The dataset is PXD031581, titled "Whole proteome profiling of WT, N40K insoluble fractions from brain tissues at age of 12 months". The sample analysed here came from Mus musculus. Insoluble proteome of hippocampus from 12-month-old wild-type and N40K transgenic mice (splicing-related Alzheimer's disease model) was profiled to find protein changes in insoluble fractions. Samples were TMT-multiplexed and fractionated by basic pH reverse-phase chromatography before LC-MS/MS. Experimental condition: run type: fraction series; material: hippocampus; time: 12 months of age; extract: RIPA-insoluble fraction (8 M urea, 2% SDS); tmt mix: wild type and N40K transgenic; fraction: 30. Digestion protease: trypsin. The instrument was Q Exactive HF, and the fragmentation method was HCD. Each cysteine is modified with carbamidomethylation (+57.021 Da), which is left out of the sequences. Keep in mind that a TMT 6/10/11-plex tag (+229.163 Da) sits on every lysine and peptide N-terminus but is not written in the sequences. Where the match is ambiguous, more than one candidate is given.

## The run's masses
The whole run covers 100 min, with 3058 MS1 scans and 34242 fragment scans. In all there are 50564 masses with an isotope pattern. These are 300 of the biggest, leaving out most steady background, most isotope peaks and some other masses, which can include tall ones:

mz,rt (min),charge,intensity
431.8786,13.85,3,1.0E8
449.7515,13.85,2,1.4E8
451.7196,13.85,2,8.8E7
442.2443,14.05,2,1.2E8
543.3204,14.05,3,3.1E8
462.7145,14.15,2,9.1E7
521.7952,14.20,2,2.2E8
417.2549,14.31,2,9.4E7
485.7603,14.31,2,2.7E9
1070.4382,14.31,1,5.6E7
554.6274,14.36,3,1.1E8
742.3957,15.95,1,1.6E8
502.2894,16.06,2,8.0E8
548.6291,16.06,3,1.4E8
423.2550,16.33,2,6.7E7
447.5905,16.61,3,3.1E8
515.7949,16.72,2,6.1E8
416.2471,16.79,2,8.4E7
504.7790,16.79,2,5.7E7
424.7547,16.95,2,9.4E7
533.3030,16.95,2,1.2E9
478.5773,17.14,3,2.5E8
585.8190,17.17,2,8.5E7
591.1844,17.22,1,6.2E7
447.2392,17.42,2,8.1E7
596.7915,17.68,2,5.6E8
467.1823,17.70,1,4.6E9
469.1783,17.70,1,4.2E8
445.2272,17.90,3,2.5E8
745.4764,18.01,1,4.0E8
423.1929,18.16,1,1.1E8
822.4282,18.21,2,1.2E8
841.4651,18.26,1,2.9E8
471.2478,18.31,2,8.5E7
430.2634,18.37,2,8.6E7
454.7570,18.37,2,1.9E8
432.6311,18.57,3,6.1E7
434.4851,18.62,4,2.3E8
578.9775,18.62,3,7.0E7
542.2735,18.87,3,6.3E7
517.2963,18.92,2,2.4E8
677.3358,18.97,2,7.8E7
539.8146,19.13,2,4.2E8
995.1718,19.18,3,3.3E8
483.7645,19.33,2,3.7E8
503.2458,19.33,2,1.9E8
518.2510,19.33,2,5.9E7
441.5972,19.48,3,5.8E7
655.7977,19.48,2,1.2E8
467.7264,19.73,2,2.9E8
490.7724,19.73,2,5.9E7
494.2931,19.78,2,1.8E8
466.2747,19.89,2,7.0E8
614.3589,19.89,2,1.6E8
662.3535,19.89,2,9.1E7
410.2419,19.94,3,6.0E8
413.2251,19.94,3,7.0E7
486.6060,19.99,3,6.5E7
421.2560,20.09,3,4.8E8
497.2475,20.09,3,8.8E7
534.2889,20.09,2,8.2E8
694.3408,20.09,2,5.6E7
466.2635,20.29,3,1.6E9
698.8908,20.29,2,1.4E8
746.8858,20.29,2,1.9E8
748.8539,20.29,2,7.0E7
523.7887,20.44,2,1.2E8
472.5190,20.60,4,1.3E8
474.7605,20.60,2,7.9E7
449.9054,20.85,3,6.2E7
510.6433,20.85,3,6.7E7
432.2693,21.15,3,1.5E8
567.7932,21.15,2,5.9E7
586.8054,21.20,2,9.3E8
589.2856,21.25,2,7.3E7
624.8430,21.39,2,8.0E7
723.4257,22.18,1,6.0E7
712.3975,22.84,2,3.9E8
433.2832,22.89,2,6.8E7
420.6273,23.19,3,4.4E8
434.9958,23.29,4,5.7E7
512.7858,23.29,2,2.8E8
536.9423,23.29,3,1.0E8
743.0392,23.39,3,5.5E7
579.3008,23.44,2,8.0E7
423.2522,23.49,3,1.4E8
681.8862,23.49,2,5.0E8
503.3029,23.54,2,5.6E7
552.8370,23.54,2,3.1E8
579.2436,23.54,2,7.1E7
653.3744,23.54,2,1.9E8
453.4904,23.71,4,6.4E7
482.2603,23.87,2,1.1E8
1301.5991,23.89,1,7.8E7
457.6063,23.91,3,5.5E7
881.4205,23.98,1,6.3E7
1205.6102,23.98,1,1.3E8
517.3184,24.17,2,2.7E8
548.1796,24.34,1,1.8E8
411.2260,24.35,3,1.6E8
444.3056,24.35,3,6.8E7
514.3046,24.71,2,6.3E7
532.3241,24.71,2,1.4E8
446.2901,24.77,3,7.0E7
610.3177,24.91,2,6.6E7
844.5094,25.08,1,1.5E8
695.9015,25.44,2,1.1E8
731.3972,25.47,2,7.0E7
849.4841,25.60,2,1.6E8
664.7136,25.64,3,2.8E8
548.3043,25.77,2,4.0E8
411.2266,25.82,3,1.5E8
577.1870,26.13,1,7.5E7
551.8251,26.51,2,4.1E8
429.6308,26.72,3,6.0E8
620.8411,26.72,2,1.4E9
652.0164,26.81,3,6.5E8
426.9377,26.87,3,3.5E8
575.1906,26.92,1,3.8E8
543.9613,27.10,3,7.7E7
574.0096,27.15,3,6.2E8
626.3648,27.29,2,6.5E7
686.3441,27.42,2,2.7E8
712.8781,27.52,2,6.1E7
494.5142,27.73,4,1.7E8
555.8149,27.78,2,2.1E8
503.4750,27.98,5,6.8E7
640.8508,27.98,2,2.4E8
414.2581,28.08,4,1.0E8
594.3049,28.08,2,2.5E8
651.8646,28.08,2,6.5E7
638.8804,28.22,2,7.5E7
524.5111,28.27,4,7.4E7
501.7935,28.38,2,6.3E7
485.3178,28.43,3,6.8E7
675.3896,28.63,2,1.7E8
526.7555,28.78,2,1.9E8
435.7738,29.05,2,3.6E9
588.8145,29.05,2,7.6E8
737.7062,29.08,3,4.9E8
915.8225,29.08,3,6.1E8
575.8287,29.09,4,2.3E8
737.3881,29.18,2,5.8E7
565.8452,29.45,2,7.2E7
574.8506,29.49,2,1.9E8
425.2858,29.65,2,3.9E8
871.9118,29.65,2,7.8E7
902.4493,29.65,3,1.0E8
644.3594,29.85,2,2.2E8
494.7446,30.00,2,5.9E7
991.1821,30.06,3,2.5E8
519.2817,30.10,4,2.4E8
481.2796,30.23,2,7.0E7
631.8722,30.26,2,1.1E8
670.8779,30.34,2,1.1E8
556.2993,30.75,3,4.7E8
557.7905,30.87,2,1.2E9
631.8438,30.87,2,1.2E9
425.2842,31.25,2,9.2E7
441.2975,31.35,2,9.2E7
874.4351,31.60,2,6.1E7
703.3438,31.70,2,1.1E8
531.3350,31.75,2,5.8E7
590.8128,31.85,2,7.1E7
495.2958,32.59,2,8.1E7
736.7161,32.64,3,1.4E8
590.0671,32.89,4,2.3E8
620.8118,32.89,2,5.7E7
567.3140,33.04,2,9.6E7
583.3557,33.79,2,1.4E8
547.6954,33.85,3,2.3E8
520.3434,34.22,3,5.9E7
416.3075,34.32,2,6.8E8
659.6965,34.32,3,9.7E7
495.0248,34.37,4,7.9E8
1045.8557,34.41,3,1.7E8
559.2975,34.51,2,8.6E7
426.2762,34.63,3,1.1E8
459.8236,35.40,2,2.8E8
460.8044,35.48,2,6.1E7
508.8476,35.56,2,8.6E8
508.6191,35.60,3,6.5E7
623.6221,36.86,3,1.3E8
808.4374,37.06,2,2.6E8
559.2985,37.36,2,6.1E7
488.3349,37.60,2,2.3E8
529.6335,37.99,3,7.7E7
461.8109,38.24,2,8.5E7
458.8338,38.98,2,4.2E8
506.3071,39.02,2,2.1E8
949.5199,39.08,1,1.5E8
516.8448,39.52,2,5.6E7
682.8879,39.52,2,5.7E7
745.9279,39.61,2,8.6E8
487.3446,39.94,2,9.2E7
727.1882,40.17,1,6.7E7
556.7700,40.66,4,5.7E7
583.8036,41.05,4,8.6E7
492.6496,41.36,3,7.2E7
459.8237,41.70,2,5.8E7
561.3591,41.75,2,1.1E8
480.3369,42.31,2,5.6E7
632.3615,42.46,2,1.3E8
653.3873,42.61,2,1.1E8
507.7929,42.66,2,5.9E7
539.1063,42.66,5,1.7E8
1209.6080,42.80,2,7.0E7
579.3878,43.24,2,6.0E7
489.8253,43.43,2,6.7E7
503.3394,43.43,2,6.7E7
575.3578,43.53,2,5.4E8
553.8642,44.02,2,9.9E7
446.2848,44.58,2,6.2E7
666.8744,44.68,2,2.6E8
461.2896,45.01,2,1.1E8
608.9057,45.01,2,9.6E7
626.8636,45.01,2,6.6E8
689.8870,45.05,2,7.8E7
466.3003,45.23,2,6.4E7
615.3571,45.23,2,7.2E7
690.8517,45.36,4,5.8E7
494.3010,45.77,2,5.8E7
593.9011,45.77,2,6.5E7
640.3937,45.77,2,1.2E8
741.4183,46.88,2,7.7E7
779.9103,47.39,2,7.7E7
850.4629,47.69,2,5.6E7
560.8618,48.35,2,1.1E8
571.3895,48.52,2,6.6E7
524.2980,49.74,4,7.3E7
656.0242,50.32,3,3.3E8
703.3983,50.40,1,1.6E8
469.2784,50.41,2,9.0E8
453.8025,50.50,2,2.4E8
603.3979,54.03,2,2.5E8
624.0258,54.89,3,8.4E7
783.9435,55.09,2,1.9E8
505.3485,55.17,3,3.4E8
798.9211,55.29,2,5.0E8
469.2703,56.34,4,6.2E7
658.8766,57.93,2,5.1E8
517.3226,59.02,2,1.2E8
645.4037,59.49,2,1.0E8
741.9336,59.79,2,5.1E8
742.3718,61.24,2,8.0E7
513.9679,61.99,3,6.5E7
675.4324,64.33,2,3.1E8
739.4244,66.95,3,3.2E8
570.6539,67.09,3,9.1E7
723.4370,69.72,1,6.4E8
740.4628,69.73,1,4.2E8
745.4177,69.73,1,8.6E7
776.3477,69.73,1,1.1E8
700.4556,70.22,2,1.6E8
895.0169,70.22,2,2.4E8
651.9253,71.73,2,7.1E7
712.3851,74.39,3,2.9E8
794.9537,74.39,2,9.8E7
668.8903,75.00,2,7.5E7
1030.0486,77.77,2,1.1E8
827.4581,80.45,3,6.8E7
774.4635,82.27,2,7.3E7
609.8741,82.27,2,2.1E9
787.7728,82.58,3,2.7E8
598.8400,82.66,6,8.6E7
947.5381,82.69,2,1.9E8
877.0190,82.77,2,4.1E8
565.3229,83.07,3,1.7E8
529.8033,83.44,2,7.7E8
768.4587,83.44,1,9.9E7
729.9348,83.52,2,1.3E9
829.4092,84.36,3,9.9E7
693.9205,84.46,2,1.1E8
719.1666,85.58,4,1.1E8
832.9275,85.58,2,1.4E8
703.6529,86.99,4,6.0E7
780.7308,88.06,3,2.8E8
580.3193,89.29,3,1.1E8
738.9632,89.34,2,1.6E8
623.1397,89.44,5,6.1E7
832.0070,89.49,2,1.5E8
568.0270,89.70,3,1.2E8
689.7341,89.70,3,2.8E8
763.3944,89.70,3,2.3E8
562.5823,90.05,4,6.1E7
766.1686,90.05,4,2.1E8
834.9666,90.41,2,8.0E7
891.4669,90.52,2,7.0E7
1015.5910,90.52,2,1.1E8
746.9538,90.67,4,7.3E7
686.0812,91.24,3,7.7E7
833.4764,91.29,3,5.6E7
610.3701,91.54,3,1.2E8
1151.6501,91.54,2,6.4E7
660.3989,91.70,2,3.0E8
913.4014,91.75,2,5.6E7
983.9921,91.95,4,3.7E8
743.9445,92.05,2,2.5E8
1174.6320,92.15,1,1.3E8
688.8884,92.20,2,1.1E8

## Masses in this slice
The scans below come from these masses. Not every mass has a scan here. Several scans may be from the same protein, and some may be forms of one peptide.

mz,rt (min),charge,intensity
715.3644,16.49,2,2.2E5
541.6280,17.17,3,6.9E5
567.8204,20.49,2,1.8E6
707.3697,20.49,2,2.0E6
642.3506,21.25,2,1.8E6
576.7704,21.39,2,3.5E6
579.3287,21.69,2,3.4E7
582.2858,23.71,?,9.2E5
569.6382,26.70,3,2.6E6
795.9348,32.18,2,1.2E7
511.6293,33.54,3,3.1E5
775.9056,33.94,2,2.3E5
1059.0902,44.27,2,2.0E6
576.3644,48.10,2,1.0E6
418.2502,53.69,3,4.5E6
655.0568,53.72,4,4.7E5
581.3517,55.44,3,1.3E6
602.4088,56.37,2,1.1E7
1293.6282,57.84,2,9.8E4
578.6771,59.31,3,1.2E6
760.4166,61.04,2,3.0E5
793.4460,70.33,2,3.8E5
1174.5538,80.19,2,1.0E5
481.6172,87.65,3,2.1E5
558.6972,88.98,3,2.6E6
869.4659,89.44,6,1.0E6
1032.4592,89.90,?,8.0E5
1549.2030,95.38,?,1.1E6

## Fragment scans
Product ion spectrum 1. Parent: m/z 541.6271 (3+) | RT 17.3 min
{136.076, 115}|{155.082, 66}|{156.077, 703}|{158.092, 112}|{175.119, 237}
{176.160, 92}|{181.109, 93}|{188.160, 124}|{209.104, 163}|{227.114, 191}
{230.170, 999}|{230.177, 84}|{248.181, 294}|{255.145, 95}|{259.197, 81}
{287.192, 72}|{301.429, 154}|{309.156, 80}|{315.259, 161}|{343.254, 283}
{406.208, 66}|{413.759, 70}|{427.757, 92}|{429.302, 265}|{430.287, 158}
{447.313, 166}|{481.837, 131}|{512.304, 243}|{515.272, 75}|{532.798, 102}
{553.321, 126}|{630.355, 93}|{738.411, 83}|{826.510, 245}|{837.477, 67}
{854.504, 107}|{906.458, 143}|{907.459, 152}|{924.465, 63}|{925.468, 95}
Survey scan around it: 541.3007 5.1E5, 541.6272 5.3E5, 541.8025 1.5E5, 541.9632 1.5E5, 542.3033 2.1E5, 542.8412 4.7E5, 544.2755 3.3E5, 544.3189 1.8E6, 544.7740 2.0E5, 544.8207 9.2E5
First choice: GRGPGTVPPGPGHAH
Chance of being right: 80%
Lower-ranked matches: n/a
Explained peaks: 156.077 (y1); 227.114 (y2); 287.192 (b1); 854.504 (b7); 427.757 (b7++); 553.321 (b10++); 630.355 (b12++); 209.104 (y2-H2O); 738.411 (b6-NH3); 837.477 (b7-NH3); 259.197 (a1); 826.510 (a7); 309.156 (int. PGPG); 406.208 (int. PPGPG); 230.170 (whole tag)

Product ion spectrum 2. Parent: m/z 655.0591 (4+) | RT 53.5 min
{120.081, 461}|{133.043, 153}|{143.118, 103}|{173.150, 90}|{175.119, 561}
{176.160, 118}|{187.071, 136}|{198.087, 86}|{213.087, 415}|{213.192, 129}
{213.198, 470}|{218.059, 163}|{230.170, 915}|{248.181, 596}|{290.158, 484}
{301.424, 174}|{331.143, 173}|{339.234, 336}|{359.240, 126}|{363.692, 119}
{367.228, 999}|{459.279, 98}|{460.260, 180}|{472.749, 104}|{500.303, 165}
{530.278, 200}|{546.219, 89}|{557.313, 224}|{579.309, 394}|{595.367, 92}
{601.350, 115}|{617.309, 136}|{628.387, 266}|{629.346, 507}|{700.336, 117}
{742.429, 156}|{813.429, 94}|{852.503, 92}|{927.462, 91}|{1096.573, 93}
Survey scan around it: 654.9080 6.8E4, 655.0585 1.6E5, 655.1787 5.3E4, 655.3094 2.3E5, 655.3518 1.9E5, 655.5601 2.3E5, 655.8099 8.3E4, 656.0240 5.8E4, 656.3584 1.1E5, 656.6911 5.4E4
First choice: HPDFADACGLMNN[+0.9840]NIEEQRR
Chance of being right: 30%
Lower-ranked matches: HPDFADACGLMN[+0.9840]NNIEEQRR (10%)
Too few site-determining ions to place the modification firmly.
Explained peaks, assuming the first: 175.119 (y1); 459.279 (y3); 472.749 (y7++); 367.228 (b1); 579.309 (b3); 290.158 (b3++); 363.692 (b4++); 700.336 (y5-NH3); 813.429 (y6-NH3); 927.462 (y7-NH3); 339.234 (a1); 331.143 (int. CGL); 546.219 (int. PDFAD); 120.081 (imm F); 133.043 (imm C(cam)); 230.170 (whole tag)

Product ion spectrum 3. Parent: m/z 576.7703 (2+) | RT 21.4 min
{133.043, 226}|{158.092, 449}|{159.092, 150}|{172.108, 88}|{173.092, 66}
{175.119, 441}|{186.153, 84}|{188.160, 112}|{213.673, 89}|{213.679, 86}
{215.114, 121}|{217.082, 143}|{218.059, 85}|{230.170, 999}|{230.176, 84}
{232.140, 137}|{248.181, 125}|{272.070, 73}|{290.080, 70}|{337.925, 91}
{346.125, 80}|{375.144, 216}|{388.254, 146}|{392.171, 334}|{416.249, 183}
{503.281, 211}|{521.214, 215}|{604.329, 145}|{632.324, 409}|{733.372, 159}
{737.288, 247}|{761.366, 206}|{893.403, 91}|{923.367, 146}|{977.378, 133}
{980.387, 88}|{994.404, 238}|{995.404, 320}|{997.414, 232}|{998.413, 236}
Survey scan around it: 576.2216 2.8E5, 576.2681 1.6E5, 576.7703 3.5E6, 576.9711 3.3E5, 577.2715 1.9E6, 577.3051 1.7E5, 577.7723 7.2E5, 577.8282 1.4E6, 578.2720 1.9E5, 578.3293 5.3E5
First choice: WSEECGR
Chance of being right: 99%
Lower-ranked matches: n/a
Explained peaks: 175.119 (y1); 232.140 (y2); 392.171 (y3); 521.214 (y4); 737.288 (y6); 416.249 (b1); 503.281 (b2); 632.324 (b3); 761.366 (b4); 158.092 (y1-NH3); 215.114 (y2-NH3); 375.144 (y3-NH3); 388.254 (a1); 604.329 (a3); 733.372 (a4); 217.082 (int. SE); 218.059 (int. CG); 272.070 (int. EC-H2O); 290.080 (int. EC); 346.125 (int. SEE); 133.043 (imm C(cam)); 159.092 (imm W); 230.170 (whole tag)

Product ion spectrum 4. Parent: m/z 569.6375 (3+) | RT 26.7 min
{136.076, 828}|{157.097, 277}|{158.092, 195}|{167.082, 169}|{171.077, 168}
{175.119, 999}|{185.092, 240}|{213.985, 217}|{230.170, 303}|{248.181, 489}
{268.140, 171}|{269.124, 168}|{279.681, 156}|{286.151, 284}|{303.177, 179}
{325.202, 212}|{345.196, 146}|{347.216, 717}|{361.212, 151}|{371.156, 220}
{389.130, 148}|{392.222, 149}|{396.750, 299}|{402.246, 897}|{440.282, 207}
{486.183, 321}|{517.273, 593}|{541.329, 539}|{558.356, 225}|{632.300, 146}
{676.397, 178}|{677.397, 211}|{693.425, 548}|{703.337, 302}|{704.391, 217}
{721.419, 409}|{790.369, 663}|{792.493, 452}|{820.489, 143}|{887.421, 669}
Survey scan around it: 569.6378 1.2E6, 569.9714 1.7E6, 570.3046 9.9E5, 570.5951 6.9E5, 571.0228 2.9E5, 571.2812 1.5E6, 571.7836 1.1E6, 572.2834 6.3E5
First choice: RATYVPSADDVQR
Chance of being right: 99%
Lower-ranked matches: n/a
Explained peaks: 175.119 (y1); 303.177 (y2); 402.246 (y3); 517.273 (y4); 632.300 (y5); 703.337 (y6); 790.369 (y7); 887.421 (y8); 558.356 (b3); 279.681 (b3++); 721.419 (b4); 361.212 (b4++); 820.489 (b5); 158.092 (y1-NH3); 286.151 (y2-NH3); 440.282 (b2-NH3); 541.329 (b3-NH3); 704.391 (b4-NH3); 693.425 (a4); 792.493 (a5); 157.097 (int. PS-CO); 167.082 (int. PS-H2O); 185.092 (int. PS); 371.156 (int. PSAD); 389.130 (int. SADD); 486.183 (int. PSADD); 136.076 (imm Y); 230.170 (whole tag)

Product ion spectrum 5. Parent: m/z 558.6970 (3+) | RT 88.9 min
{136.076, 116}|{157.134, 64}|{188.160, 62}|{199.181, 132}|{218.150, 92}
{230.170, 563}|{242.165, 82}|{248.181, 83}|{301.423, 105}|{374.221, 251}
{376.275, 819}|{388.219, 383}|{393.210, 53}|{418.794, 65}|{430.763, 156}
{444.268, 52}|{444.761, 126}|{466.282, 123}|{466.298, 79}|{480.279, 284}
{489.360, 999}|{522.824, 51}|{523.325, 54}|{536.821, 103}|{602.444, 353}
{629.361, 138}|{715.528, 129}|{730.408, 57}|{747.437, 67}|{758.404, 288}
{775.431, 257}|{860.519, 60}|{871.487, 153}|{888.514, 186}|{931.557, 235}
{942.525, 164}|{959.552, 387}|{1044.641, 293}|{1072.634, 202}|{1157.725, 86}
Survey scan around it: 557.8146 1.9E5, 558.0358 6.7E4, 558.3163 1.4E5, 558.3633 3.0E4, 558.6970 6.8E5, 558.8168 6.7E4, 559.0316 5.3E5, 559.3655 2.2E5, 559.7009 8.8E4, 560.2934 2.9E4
First choice: PRYELALILK
Chance of being right: 99%
Lower-ranked matches: n/a
Explained peaks: 376.275 (y1); 489.360 (y2); 602.444 (y3); 715.528 (y4); 242.165 (b2++); 775.431 (b4); 388.219 (b4++); 888.514 (b5); 444.761 (b5++); 959.552 (b6); 480.279 (b6++); 1072.634 (b7); 536.821 (b7++); 466.298 (b2-NH3); 629.361 (b3-NH3); 758.404 (b4-NH3); 871.487 (b5-NH3); 942.525 (b6-NH3); 747.437 (a4); 860.519 (a5); 931.557 (a6); 1044.641 (a7); 136.076 (imm Y); 230.170 (whole tag)

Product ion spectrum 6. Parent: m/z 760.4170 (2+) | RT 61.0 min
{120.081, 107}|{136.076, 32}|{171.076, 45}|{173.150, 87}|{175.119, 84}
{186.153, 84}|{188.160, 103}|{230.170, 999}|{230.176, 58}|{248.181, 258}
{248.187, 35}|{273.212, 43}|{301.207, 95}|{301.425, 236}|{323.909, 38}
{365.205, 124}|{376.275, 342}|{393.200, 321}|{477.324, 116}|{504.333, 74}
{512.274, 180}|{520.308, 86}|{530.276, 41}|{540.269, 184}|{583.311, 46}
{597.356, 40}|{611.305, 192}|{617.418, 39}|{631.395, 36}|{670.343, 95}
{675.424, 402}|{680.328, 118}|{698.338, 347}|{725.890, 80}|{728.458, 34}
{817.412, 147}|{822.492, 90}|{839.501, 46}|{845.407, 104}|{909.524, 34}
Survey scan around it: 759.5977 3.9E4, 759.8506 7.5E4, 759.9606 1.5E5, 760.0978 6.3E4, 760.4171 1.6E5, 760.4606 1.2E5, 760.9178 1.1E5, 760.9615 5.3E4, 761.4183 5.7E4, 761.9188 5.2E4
First choice: M[+31.9898]FASFPTTK
Chance of being right: 90%
Lower-ranked matches: n/a
Explained peaks: 376.275 (y1); 477.324 (y2); 675.424 (y4); 822.492 (y5); 909.524 (y6); 393.200 (b1); 540.269 (b2); 611.305 (b3); 698.338 (b4); 845.407 (b5); 680.328 (b4-H2O); 365.205 (a1); 512.274 (a2); 583.311 (a3); 670.343 (a4); 817.412 (a5); 120.081 (imm F); 230.170 (whole tag)

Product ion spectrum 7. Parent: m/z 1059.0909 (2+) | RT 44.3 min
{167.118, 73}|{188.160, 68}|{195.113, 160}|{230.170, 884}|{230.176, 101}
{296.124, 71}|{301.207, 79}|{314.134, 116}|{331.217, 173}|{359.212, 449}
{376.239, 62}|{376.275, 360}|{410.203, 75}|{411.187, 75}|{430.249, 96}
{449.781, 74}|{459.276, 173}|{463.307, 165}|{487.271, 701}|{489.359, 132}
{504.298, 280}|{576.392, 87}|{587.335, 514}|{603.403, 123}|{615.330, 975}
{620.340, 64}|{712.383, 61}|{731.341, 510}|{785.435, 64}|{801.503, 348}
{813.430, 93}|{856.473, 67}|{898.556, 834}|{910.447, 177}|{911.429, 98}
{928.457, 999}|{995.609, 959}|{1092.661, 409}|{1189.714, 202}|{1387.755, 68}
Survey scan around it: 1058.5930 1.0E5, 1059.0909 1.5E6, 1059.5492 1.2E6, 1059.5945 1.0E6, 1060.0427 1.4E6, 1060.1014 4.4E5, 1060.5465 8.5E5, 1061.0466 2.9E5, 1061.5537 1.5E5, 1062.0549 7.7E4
First choice: EQQPTDPPPPPTNLK
Chance of being right: 99%
Lower-ranked matches: n/a
Explained peaks: 376.275 (y1); 489.359 (y2); 603.403 (y3); 801.503 (y5); 898.556 (y6); 995.609 (y7); 1092.661 (y8); 1189.714 (y9); 359.212 (b1); 487.271 (b2); 615.330 (b3); 712.383 (b4); 813.430 (b5); 928.457 (b6); 910.447 (b6-H2O); 911.429 (b6-NH3); 331.217 (a1); 459.276 (a2); 587.335 (a3); 785.435 (a5); 167.118 (int. PP-CO); 195.113 (int. PP); 296.124 (int. PTD-H2O); 314.134 (int. PTD); 410.203 (int. PPTN); 411.187 (int. PTDP); 620.340 (int. PPPTNL); 230.170 (whole tag)

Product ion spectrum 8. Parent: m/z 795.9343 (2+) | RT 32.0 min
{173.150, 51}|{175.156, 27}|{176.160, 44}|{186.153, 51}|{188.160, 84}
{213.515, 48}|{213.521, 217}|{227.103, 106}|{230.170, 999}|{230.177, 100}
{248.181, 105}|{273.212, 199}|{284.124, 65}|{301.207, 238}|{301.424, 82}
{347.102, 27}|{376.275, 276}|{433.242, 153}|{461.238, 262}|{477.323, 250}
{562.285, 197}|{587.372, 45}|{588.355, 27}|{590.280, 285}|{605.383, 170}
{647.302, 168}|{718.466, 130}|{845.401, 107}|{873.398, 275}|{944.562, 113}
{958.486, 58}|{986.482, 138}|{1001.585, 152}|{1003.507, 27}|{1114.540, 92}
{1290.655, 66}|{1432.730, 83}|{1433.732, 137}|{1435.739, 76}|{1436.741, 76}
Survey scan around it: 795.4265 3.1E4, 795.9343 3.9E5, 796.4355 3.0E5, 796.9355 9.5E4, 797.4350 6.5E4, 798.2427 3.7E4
First choice: ACEGPELQTK
Chance of being right: 99%
Lower-ranked matches: n/a
Explained peaks: 376.275 (y1); 477.323 (y2); 605.383 (y3); 718.466 (y4); 944.562 (y6); 1001.585 (y7); 1290.655 (y9); 301.207 (b1); 461.238 (b2); 590.280 (b3); 647.302 (b4); 873.398 (b6); 986.482 (b7); 1114.540 (b8); 587.372 (y3-H2O); 588.355 (y3-NH3); 273.212 (a1); 433.242 (a2); 562.285 (a3); 845.401 (a6); 958.486 (a7); 227.103 (int. PE); 284.124 (int. EGP); 347.102 (int. CEG); 230.170 (whole tag)

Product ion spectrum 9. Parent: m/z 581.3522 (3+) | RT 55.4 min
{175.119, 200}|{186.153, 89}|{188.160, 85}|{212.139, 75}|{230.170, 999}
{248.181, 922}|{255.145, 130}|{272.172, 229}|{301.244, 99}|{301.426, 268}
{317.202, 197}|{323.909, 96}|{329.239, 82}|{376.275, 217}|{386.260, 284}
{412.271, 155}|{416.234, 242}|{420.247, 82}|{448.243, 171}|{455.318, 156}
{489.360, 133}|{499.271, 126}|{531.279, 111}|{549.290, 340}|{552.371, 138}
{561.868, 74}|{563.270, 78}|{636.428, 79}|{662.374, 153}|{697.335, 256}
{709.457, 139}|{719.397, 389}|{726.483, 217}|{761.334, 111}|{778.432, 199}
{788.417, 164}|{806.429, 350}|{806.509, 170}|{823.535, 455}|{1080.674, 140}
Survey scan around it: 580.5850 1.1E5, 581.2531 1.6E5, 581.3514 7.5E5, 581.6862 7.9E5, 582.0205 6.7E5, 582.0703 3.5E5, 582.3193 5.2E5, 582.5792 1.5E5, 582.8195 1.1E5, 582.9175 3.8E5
First choice: SMTLGSLPPKPR
Chance of being right: 99%
Lower-ranked matches: n/a
Explained peaks: 175.119 (y1); 272.172 (y2); 726.483 (y4); 823.535 (y5); 412.271 (y5++); 1080.674 (y8); 317.202 (b1); 448.243 (b2); 549.290 (b3); 662.374 (b4); 719.397 (b5); 806.429 (b6); 255.145 (y2-NH3); 709.457 (y4-NH3); 806.509 (y5-NH3); 531.279 (b3-H2O); 788.417 (b6-H2O); 420.247 (a2); 778.432 (a6); 455.318 (int. PK); 552.371 (int. PPK); 230.170 (whole tag)

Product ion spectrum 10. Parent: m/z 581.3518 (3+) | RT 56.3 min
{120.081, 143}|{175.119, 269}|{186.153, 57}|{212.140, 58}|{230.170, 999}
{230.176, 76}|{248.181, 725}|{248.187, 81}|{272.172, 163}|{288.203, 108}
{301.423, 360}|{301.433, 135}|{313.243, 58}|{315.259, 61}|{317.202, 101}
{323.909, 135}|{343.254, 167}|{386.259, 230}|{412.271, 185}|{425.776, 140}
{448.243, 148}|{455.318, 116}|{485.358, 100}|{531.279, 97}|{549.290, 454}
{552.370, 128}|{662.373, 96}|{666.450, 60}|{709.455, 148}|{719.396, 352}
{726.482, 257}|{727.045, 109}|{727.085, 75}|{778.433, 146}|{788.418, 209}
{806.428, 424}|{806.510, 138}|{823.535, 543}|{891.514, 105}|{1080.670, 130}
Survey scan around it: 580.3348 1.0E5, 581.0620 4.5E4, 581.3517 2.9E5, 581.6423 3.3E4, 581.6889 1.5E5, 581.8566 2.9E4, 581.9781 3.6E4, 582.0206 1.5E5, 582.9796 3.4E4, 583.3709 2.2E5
The same precursor as scan 9. The peaks in common include scan 9's b5, b6, y1, y2, y4, y5, y5++ and y8.
First choice: SMTLGSLPPKPR
Chance of being right: 99%
Lower-ranked matches: n/a
Explained peaks: 175.119 (y1); 272.172 (y2); 726.482 (y4); 823.535 (y5); 412.271 (y5++); 1080.670 (y8); 317.202 (b1); 448.243 (b2); 549.290 (b3); 662.373 (b4); 719.396 (b5); 806.428 (b6); 709.455 (y4-NH3); 806.510 (y5-NH3); 531.279 (b3-H2O); 788.418 (b6-H2O); 778.433 (a6); 455.318 (int. PK); 552.370 (int. PPK); 230.170 (whole tag)

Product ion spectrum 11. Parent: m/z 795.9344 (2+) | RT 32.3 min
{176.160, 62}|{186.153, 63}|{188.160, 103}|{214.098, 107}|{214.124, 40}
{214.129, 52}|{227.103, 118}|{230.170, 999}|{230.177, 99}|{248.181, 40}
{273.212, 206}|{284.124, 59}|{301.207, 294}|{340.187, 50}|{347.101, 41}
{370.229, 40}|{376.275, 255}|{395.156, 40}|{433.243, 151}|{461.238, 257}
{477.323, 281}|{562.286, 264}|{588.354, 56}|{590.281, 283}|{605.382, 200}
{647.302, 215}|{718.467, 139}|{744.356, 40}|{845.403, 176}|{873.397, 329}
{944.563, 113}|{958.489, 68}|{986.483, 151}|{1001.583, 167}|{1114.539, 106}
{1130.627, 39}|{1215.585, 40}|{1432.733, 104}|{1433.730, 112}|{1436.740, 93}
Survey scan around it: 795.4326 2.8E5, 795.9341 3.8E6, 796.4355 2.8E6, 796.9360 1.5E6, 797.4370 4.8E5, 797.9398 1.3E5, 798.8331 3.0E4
The same precursor as scan 8 and at about the same time. Recurring here: that scan's b7, b8, y1, y2, y3, y4, y6 and y7.
First choice: ACEGPELQTK
Chance of being right: 99%
Lower-ranked matches: n/a
Explained peaks: 376.275 (y1); 477.323 (y2); 605.382 (y3); 718.467 (y4); 944.563 (y6); 1001.583 (y7); 1130.627 (y8); 301.207 (b1); 461.238 (b2); 590.281 (b3); 647.302 (b4); 744.356 (b5); 873.397 (b6); 986.483 (b7); 1114.539 (b8); 1215.585 (b9); 588.354 (y3-NH3); 273.212 (a1); 433.243 (a2); 562.286 (a3); 845.403 (a6); 958.489 (a7); 227.103 (int. PE); 284.124 (int. EGP); 340.187 (int. PEL); 347.101 (int. CEG); 230.170 (whole tag)

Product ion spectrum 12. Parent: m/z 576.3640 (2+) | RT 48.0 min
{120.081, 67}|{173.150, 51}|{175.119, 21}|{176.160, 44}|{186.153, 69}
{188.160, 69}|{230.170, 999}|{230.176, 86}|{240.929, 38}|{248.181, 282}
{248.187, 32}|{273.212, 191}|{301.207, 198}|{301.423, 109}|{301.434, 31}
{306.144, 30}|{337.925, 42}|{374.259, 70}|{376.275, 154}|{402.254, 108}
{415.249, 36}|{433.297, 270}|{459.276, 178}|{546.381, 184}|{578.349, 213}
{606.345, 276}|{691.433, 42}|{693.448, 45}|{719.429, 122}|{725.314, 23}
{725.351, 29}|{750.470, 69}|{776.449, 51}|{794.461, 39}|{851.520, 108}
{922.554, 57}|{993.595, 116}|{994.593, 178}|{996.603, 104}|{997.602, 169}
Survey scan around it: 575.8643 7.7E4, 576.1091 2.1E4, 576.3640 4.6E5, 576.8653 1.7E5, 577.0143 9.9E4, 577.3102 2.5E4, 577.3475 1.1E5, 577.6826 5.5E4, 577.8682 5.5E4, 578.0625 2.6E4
First choice: ATGFLGK
Chance of being right: 99%
Lower-ranked matches: n/a
Explained peaks: 376.275 (y1); 433.297 (y2); 546.381 (y3); 693.448 (y4); 750.470 (y5); 851.520 (y6); 301.207 (b1); 402.254 (b2); 459.276 (b3); 606.345 (b4); 719.429 (b5); 776.449 (b6); 273.212 (a1); 374.259 (a2); 578.349 (a4); 691.433 (a5); 306.144 (int. TGF); 120.081 (imm F); 230.170 (whole tag)

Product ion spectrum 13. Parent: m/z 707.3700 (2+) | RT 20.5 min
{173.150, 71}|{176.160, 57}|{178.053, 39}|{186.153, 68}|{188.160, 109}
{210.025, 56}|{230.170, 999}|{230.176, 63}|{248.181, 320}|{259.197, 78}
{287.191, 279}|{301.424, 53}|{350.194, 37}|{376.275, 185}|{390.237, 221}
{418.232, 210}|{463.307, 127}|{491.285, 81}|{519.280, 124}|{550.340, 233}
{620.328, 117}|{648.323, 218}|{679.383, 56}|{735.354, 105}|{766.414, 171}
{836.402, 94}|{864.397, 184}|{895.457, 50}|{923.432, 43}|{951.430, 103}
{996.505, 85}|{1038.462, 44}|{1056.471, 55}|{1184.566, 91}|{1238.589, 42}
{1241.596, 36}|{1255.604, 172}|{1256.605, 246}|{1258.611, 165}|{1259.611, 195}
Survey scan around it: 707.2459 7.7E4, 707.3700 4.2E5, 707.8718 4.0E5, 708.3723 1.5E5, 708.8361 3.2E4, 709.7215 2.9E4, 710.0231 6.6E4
First choice: GMTESESSK
Chance of being right: 99%
Lower-ranked matches: n/a
Explained peaks: 376.275 (y1); 463.307 (y2); 550.340 (y3); 679.383 (y4); 766.414 (y5); 895.457 (y6); 996.505 (y7); 287.191 (b1); 418.232 (b2); 519.280 (b3); 648.323 (b4); 735.354 (b5); 864.397 (b6); 951.430 (b7); 1038.462 (b8); 259.197 (a1); 390.237 (a2); 491.285 (a3); 620.328 (a4); 836.402 (a6); 923.432 (a7); 230.170 (whole tag)

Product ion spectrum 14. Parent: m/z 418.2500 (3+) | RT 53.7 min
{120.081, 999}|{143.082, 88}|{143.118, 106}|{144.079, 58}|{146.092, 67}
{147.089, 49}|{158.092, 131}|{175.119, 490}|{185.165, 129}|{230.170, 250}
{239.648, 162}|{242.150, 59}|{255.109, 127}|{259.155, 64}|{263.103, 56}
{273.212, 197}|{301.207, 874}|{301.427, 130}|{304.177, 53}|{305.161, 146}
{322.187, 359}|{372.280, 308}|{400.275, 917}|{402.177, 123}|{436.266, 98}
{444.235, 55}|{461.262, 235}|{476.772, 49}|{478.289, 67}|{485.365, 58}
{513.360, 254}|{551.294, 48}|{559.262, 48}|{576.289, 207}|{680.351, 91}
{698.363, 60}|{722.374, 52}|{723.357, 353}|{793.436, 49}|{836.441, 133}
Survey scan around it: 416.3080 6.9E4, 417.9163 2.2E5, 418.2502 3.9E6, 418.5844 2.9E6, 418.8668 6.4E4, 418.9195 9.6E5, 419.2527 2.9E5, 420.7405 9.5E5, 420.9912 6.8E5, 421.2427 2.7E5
First choice: AVIFDRFR
Chance of being right: 99%
Lower-ranked matches: n/a
Explained peaks: 175.119 (y1); 322.187 (y2); 478.289 (y3); 239.648 (y3++); 476.772 (y7++); 301.207 (b1); 400.275 (b2); 513.360 (b3); 158.092 (y1-NH3); 304.177 (y2-H2O); 305.161 (y2-NH3); 461.262 (y3-NH3); 576.289 (y4-NH3); 722.374 (y5-H2O); 723.357 (y5-NH3); 836.441 (y6-NH3); 273.212 (a1); 372.280 (a2); 485.365 (a3); 263.103 (int. FD); 120.081 (imm F); 230.170 (whole tag)

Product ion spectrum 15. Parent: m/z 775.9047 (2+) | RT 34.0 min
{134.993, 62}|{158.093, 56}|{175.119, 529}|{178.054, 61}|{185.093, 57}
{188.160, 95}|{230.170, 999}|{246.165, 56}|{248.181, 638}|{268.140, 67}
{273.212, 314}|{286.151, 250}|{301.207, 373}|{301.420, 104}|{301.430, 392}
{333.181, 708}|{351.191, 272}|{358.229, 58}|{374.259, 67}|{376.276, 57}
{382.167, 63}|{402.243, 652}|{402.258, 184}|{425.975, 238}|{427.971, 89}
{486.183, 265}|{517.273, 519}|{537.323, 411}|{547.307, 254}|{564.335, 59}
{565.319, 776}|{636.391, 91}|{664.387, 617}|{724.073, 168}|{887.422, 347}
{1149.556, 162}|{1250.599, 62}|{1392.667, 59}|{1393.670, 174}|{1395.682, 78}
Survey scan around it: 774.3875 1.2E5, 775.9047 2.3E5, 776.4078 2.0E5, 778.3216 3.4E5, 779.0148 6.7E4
Compared with scan 4, this peptide measures about 156.10 Da lighter. Shared peaks include scan 4's y1, y3, y4 and y8. Moved by the same mass: scan 4's b3 to 402.258 (b2 here), b4 to 565.319 (b3 here), b5 to 664.387 (b4 here).
First choice: ATYVPSADDVQR
Chance of being right: 99%
Lower-ranked matches: n/a
Explained peaks: 175.119 (y1); 402.243 (y3); 517.273 (y4); 887.422 (y8); 1250.599 (y11); 301.207 (b1); 402.258 (b2); 565.319 (b3); 664.387 (b4); 1149.556 (b9); 158.093 (y1-NH3); 286.151 (y2-NH3); 547.307 (b3-H2O); 273.212 (a1); 374.259 (a2); 537.323 (a3); 636.391 (a4); 185.093 (int. PS); 486.183 (int. PSADD); 230.170 (whole tag)

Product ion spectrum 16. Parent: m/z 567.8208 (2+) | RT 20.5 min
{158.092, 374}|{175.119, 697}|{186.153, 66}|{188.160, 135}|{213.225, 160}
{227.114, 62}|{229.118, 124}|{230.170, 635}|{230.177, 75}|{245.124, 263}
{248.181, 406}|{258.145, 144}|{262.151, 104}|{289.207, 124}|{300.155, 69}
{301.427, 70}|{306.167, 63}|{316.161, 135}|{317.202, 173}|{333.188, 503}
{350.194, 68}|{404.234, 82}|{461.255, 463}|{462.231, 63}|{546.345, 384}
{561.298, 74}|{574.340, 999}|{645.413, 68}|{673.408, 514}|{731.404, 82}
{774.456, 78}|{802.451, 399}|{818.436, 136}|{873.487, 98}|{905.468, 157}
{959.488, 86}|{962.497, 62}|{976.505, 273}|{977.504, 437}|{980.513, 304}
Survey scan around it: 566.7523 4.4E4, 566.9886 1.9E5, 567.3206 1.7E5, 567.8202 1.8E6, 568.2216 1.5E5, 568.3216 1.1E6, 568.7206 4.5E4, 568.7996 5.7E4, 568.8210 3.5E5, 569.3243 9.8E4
First choice: SSGIVEASR
Chance of being right: 99%
Lower-ranked matches: n/a
Explained peaks: 175.119 (y1); 262.151 (y2); 333.188 (y3); 462.231 (y4); 561.298 (y5); 731.404 (y7); 818.436 (y8); 317.202 (b1); 404.234 (b2); 461.255 (b3); 574.340 (b4); 673.408 (b5); 802.451 (b6); 873.487 (b7); 158.092 (y1-NH3); 245.124 (y2-NH3); 316.161 (y3-NH3); 289.207 (a1); 546.345 (a4); 645.413 (a5); 774.456 (a6); 229.118 (int. VE); 258.145 (int. SGI); 300.155 (int. VEA); 230.170 (whole tag)

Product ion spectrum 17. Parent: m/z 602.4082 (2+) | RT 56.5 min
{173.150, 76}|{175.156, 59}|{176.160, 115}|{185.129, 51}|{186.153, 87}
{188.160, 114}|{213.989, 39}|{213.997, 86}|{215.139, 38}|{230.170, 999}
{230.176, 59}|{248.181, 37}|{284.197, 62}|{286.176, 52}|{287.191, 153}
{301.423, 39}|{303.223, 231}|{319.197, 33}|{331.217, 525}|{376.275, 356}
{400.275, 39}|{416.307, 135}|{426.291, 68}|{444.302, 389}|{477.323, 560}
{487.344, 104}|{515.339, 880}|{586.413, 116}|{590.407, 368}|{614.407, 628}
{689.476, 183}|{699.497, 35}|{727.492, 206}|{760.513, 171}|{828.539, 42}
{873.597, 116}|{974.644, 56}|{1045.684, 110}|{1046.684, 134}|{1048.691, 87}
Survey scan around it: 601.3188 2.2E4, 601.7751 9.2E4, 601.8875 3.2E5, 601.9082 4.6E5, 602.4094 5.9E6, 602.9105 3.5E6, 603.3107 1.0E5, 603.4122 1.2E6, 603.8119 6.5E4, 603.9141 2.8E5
First choice: TLAVITK
Chance of being right: 99%
Lower-ranked matches: n/a
Explained peaks: 376.275 (y1); 477.323 (y2); 590.407 (y3); 689.476 (y4); 760.513 (y5); 873.597 (y6); 331.217 (b1); 444.302 (b2); 515.339 (b3); 614.407 (b4); 727.492 (b5); 828.539 (b6); 426.291 (b2-H2O); 303.223 (a1); 416.307 (a2); 487.344 (a3); 586.413 (a4); 699.497 (a5); 185.129 (int. LA); 215.139 (int. IT); 284.197 (int. LAV); 230.170 (whole tag)

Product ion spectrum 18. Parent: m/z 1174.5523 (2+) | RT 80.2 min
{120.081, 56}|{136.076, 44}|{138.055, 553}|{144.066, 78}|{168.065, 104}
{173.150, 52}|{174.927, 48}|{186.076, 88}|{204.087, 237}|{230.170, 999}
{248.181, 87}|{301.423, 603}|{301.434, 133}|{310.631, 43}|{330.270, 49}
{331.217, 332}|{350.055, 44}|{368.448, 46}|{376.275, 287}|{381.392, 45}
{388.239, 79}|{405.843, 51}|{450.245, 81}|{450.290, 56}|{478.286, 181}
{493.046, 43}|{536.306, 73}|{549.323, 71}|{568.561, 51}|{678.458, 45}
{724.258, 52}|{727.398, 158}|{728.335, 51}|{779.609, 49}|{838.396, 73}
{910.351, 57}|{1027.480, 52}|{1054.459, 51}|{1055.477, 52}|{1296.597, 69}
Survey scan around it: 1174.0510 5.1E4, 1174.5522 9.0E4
First choice: TFACESELEAEEWCK with an M+1 precursor
Chance of being right: 99%
Lower-ranked matches: n/a
Explained peaks: 376.275 (y1); 536.306 (y2); 331.217 (b1); 478.286 (b2); 549.323 (b3); 838.396 (b5); 1296.597 (b9); 450.290 (a2); 120.081 (imm F); 230.170 (whole tag)

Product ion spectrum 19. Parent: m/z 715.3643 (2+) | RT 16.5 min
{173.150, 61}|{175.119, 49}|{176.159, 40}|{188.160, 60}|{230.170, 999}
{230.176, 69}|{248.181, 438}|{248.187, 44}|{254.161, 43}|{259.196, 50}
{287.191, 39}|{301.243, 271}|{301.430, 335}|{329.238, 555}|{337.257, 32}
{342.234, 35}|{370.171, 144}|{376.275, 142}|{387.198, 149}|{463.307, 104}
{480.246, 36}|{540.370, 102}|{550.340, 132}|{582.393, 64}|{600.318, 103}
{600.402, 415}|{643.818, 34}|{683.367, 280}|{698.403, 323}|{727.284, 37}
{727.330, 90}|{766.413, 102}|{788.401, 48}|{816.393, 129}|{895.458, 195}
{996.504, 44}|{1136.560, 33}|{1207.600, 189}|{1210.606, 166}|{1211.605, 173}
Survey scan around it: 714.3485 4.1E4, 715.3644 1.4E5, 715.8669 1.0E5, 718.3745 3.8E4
Relative to scan 13, the neutral mass is about 15.99 Da heavier. Shared peaks include that scan's b1, y1, y2, y3, y5, y6 and y7.
First choice: GM[+15.9949]TESESSK
Chance of being right: 90%
Lower-ranked matches: n/a
Explained peaks: 376.275 (y1); 463.307 (y2); 550.340 (y3); 766.413 (y5); 895.458 (y6); 996.504 (y7); 287.191 (b1); 600.318 (b4-CH4SO); 816.393 (b6-CH4SO); 259.196 (a1); 683.367 (precursor-CH4SO++); 230.170 (whole tag)

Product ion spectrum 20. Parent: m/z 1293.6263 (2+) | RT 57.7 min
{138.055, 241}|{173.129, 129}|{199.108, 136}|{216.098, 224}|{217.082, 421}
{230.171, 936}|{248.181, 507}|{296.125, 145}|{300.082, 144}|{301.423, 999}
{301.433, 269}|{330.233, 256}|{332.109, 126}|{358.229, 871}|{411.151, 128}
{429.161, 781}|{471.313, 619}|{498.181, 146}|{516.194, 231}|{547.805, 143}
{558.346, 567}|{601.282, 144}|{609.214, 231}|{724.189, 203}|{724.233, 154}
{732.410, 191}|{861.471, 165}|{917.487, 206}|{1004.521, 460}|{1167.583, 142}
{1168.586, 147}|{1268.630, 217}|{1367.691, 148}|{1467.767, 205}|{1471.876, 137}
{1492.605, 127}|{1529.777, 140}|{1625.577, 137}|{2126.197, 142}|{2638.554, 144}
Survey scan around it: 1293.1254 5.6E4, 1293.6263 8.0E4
First choice: QLSSSQGSYTVVQPTDDSLEQS with an M+1 precursor
Chance of being right: 90%
Lower-ranked matches: n/a
Explained peaks: 358.229 (b1); 471.313 (b2); 558.346 (b3); 732.410 (b5); 917.487 (b7); 1004.521 (b8); 1167.583 (b9); 1268.630 (b10); 1367.691 (b11); 216.098 (y2-H2O); 217.082 (y2-NH3); 330.233 (a1); 332.109 (int. TDD); 429.161 (int. PTDD); 516.194 (int. PTDDS); 230.171 (whole tag); 1168.586 (b9 iso1)

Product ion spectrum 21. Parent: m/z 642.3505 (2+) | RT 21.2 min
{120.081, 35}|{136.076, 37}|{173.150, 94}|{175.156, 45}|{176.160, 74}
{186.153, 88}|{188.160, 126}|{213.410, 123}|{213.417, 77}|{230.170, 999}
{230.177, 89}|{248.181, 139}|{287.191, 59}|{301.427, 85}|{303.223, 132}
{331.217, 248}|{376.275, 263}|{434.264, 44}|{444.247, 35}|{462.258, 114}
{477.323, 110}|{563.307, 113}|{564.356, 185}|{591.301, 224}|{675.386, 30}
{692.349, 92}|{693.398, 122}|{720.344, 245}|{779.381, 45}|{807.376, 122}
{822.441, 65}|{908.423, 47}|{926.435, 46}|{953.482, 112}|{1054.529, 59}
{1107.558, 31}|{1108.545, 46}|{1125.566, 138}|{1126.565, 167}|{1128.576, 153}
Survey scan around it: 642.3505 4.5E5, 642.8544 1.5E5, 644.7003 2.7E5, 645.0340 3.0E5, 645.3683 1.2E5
First choice: TMEESTK
Chance of being right: 99%
Lower-ranked matches: n/a
Explained peaks: 376.275 (y1); 477.323 (y2); 564.356 (y3); 693.398 (y4); 822.441 (y5); 953.482 (y6); 331.217 (b1); 462.258 (b2); 591.301 (b3); 720.344 (b4); 807.376 (b5); 908.423 (b6); 675.386 (y4-H2O); 444.247 (b2-H2O); 303.223 (a1); 434.264 (a2); 563.307 (a3); 692.349 (a4); 779.381 (a5); 230.170 (whole tag)

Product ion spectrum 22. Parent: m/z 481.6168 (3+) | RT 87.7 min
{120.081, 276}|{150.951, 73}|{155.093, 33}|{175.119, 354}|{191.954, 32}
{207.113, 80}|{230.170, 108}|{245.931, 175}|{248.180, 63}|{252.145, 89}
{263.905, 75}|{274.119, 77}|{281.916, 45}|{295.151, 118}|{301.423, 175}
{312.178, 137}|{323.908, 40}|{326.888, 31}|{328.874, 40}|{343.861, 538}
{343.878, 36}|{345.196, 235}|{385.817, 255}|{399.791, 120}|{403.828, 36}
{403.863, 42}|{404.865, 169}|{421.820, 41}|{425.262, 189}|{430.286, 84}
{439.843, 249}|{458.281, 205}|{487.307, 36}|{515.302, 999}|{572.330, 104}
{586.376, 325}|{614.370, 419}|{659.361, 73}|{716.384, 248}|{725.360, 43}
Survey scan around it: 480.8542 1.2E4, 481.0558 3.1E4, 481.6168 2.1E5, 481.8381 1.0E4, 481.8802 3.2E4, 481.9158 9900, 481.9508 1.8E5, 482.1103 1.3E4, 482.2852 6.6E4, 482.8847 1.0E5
First choice: DLGVLGSFIHR
Chance of being right: 99%
Lower-ranked matches: n/a
Explained peaks: 175.119 (y1); 312.178 (y2); 425.262 (y3); 572.330 (y4); 659.361 (y5); 716.384 (y6); 345.196 (b1); 458.281 (b2); 515.302 (b3); 614.370 (b4); 295.151 (y2-NH3); 430.286 (a2); 487.307 (a3); 586.376 (a4); 120.081 (imm F); 230.170 (whole tag)

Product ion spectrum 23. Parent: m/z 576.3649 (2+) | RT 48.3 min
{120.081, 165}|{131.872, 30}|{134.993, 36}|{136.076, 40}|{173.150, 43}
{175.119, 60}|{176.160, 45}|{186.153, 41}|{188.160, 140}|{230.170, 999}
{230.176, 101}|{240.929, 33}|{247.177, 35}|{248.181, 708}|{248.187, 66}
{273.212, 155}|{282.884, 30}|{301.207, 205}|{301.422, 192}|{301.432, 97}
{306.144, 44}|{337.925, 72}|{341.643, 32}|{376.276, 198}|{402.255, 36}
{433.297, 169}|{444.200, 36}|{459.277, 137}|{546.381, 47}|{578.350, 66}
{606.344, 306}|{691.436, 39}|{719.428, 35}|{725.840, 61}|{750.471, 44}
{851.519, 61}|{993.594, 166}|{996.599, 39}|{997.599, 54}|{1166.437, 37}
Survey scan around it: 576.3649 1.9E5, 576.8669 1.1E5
Same precursor as scan 12 and at about the same time. Recurring here: scan 12's b3, b4, b5, y1, y2, y3, y5 and y6.
First choice: ATGFLGK
Chance of being right: 99%
Lower-ranked matches: n/a
Explained peaks: 376.276 (y1); 433.297 (y2); 546.381 (y3); 750.471 (y5); 851.519 (y6); 301.207 (b1); 402.255 (b2); 459.277 (b3); 606.344 (b4); 719.428 (b5); 273.212 (a1); 578.350 (a4); 691.436 (a5); 306.144 (int. TGF); 120.081 (imm F); 230.170 (whole tag)

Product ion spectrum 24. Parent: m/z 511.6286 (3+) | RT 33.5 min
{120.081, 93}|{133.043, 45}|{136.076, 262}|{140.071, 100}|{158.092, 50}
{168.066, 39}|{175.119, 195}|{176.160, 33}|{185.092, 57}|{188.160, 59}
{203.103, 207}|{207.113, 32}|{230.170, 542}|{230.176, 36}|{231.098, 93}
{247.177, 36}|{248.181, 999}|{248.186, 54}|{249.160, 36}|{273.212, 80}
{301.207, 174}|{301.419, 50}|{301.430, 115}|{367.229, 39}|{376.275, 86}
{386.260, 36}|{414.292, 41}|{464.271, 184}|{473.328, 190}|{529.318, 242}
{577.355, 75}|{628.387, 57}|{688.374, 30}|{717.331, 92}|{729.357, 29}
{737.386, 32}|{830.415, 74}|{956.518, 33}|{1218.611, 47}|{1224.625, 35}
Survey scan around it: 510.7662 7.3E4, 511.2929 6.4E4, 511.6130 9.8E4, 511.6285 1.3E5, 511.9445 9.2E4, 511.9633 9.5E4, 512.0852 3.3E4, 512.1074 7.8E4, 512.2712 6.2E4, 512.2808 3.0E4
First choice: AYICTYKR
Chance of being right: 99%
Lower-ranked matches: n/a
Explained peaks: 175.119 (y1); 956.518 (y5); 301.207 (b1); 464.271 (b2); 577.355 (b3); 737.386 (b4); 158.092 (y1-NH3); 273.212 (a1); 133.043 (imm C(cam)); 136.076 (imm Y); 230.170 (whole tag)

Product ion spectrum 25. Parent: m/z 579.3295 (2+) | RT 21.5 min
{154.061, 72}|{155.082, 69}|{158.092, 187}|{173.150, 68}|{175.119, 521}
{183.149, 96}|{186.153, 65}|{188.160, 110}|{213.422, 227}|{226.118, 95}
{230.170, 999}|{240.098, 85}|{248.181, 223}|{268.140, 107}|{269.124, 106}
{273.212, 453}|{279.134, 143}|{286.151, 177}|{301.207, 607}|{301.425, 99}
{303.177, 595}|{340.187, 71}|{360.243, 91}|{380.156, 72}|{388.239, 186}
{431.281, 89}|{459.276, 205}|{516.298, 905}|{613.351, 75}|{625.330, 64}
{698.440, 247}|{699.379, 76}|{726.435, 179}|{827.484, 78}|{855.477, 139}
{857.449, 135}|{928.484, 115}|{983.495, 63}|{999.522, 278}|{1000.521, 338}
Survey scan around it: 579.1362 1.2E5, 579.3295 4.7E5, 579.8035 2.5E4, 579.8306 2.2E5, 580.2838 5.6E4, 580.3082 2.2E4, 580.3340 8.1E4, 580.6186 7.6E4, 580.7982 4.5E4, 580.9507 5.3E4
First choice: ASAGPLEQR
Chance of being right: 99%
Lower-ranked matches: n/a
Explained peaks: 175.119 (y1); 303.177 (y2); 699.379 (y6); 857.449 (y8); 301.207 (b1); 388.239 (b2); 459.276 (b3); 516.298 (b4); 613.351 (b5); 726.435 (b6); 855.477 (b7); 158.092 (y1-NH3); 286.151 (y2-NH3); 625.330 (y5-NH3); 273.212 (a1); 360.243 (a2); 431.281 (a3); 698.440 (a6); 827.484 (a7); 155.082 (int. GP); 226.118 (int. AGP); 340.187 (int. PLE); 230.170 (whole tag)

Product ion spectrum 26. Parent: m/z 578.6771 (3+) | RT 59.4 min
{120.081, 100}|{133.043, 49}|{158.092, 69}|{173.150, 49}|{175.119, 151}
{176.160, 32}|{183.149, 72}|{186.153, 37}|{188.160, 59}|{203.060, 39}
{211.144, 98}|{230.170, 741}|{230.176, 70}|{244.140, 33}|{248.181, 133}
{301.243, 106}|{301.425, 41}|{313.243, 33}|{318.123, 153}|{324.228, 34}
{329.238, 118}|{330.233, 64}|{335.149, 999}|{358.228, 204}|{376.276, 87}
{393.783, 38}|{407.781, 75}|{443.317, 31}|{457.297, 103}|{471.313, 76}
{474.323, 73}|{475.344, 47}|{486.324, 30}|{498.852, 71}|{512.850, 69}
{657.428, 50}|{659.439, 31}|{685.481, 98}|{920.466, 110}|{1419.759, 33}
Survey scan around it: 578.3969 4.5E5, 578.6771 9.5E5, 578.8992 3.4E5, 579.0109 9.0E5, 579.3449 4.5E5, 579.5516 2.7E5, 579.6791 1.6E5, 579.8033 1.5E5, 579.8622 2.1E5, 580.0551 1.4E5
First choice: VQKPIIFDCR
Chance of being right: 99%
Lower-ranked matches: n/a
Explained peaks: 175.119 (y1); 335.149 (y2); 920.466 (y7); 329.238 (b1); 457.297 (b2); 407.781 (b3++); 512.850 (b5++); 158.092 (y1-NH3); 318.123 (y2-NH3); 301.243 (a1); 183.149 (int. PI-CO); 211.144 (int. PI); 324.228 (int. PII); 486.324 (int. QK); 120.081 (imm F); 133.043 (imm C(cam)); 230.170 (whole tag)

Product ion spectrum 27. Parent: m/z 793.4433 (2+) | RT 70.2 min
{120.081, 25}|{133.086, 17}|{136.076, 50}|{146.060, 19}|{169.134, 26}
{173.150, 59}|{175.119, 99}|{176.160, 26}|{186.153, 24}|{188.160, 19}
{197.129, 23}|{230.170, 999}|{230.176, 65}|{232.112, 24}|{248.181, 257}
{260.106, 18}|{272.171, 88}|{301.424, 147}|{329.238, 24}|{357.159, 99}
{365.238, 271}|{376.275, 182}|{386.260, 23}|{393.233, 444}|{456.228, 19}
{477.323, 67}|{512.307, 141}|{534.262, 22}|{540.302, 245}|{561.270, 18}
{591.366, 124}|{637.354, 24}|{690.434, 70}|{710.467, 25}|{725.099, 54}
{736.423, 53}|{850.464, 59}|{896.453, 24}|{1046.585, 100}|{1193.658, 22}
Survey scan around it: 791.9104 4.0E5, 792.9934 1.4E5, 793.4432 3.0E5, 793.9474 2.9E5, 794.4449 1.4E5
First choice: YFPVCVNTK
Chance of being right: 99%
Lower-ranked matches: n/a
Explained peaks: 376.275 (y1); 477.323 (y2); 591.366 (y3); 690.434 (y4); 850.464 (y5); 1046.585 (y7); 1193.658 (y8); 393.233 (b1); 540.302 (b2); 637.354 (b3); 736.423 (b4); 896.453 (b5); 365.238 (a1); 512.307 (a2); 169.134 (int. PV-CO); 197.129 (int. PV); 232.112 (int. VC-CO); 260.106 (int. VC); 357.159 (int. PVC); 456.228 (int. PVCV); 120.081 (imm F); 136.076 (imm Y); 230.170 (whole tag)

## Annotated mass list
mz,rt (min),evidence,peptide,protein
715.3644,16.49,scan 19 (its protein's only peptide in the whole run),GM[+15.9949]TESESSK,Slc39a10 (rests on one peptide)
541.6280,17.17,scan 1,GRGPGTVPPGPGHAH (uncertain),"Adgrb2, if the peptide is right"
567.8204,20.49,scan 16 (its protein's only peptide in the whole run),SSGIVEASR,Rnf141 (rests on one peptide)
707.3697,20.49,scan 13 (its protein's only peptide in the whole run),GMTESESSK,Slc39a10 (rests on one peptide)
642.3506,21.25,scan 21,TMEESTK,Larp7
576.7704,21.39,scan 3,WSEECGR,Adgrb2
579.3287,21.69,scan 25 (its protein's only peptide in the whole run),ASAGPLEQR,Lmtk3 (rests on one peptide)
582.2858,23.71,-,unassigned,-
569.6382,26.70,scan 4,RATYVPSADDVQR,Adgrb2
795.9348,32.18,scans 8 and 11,ACEGPELQTK,Adgrb2
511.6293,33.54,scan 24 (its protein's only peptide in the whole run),AYICTYKR,Cdip1 (rests on one peptide)
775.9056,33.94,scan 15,ATYVPSADDVQR,Adgrb2
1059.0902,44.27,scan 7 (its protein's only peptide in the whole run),EQQPTDPPPPPTNLK,Ftsj3 (rests on one peptide)
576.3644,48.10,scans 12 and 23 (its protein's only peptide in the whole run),ATGFLGK,Far1 (or a close relative) (rests on one peptide)
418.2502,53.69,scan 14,AVIFDRFR,Phb1
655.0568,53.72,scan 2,HPDFADACGLMNN[+0.9840]NIEEQRR (only a guess),"Dnm1l, if the peptide is right"
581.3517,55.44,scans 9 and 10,SMTLGSLPPKPR,Adgrb2
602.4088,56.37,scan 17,TLAVITK,Dnm1l
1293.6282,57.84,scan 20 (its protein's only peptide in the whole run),QLSSSQGSYTVVQPTDDSLEQS with an M+1 precursor,Frmd8 (rests on one peptide)
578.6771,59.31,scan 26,VQKPIIFDCR,Phb1
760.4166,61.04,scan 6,M[+31.9898]FASFPTTK,Hba (or a close relative)
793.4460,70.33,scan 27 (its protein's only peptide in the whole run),YFPVCVNTK,Washc1 (rests on one peptide)
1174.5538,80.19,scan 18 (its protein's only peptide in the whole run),TFACESELEAEEWCK with an M+1 precursor,Dok6 (rests on one peptide)
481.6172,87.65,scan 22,DLGVLGSFIHR,Vps33a
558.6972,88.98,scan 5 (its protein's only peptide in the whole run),PRYELALILK,Mrps6 (rests on one peptide)
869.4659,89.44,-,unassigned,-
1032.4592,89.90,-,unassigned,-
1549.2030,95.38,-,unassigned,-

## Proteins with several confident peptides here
- Scans 3, 4, 8, 9, 10, 11 and 15: 5 peptides of Adhesion G protein-coupled receptor B2 (Adgrb2, Q8CGM1). These scans cover residues 195-201, 391-400, 643-655 and 1525-1536 of its 1561 residues. Scan 1 may belong here too.
- Scans 14 and 26: 2 peptides of Prohibitin 1 (Phb1, P67778). These scans cover residues 36-43 and 61-70 of its 272 residues.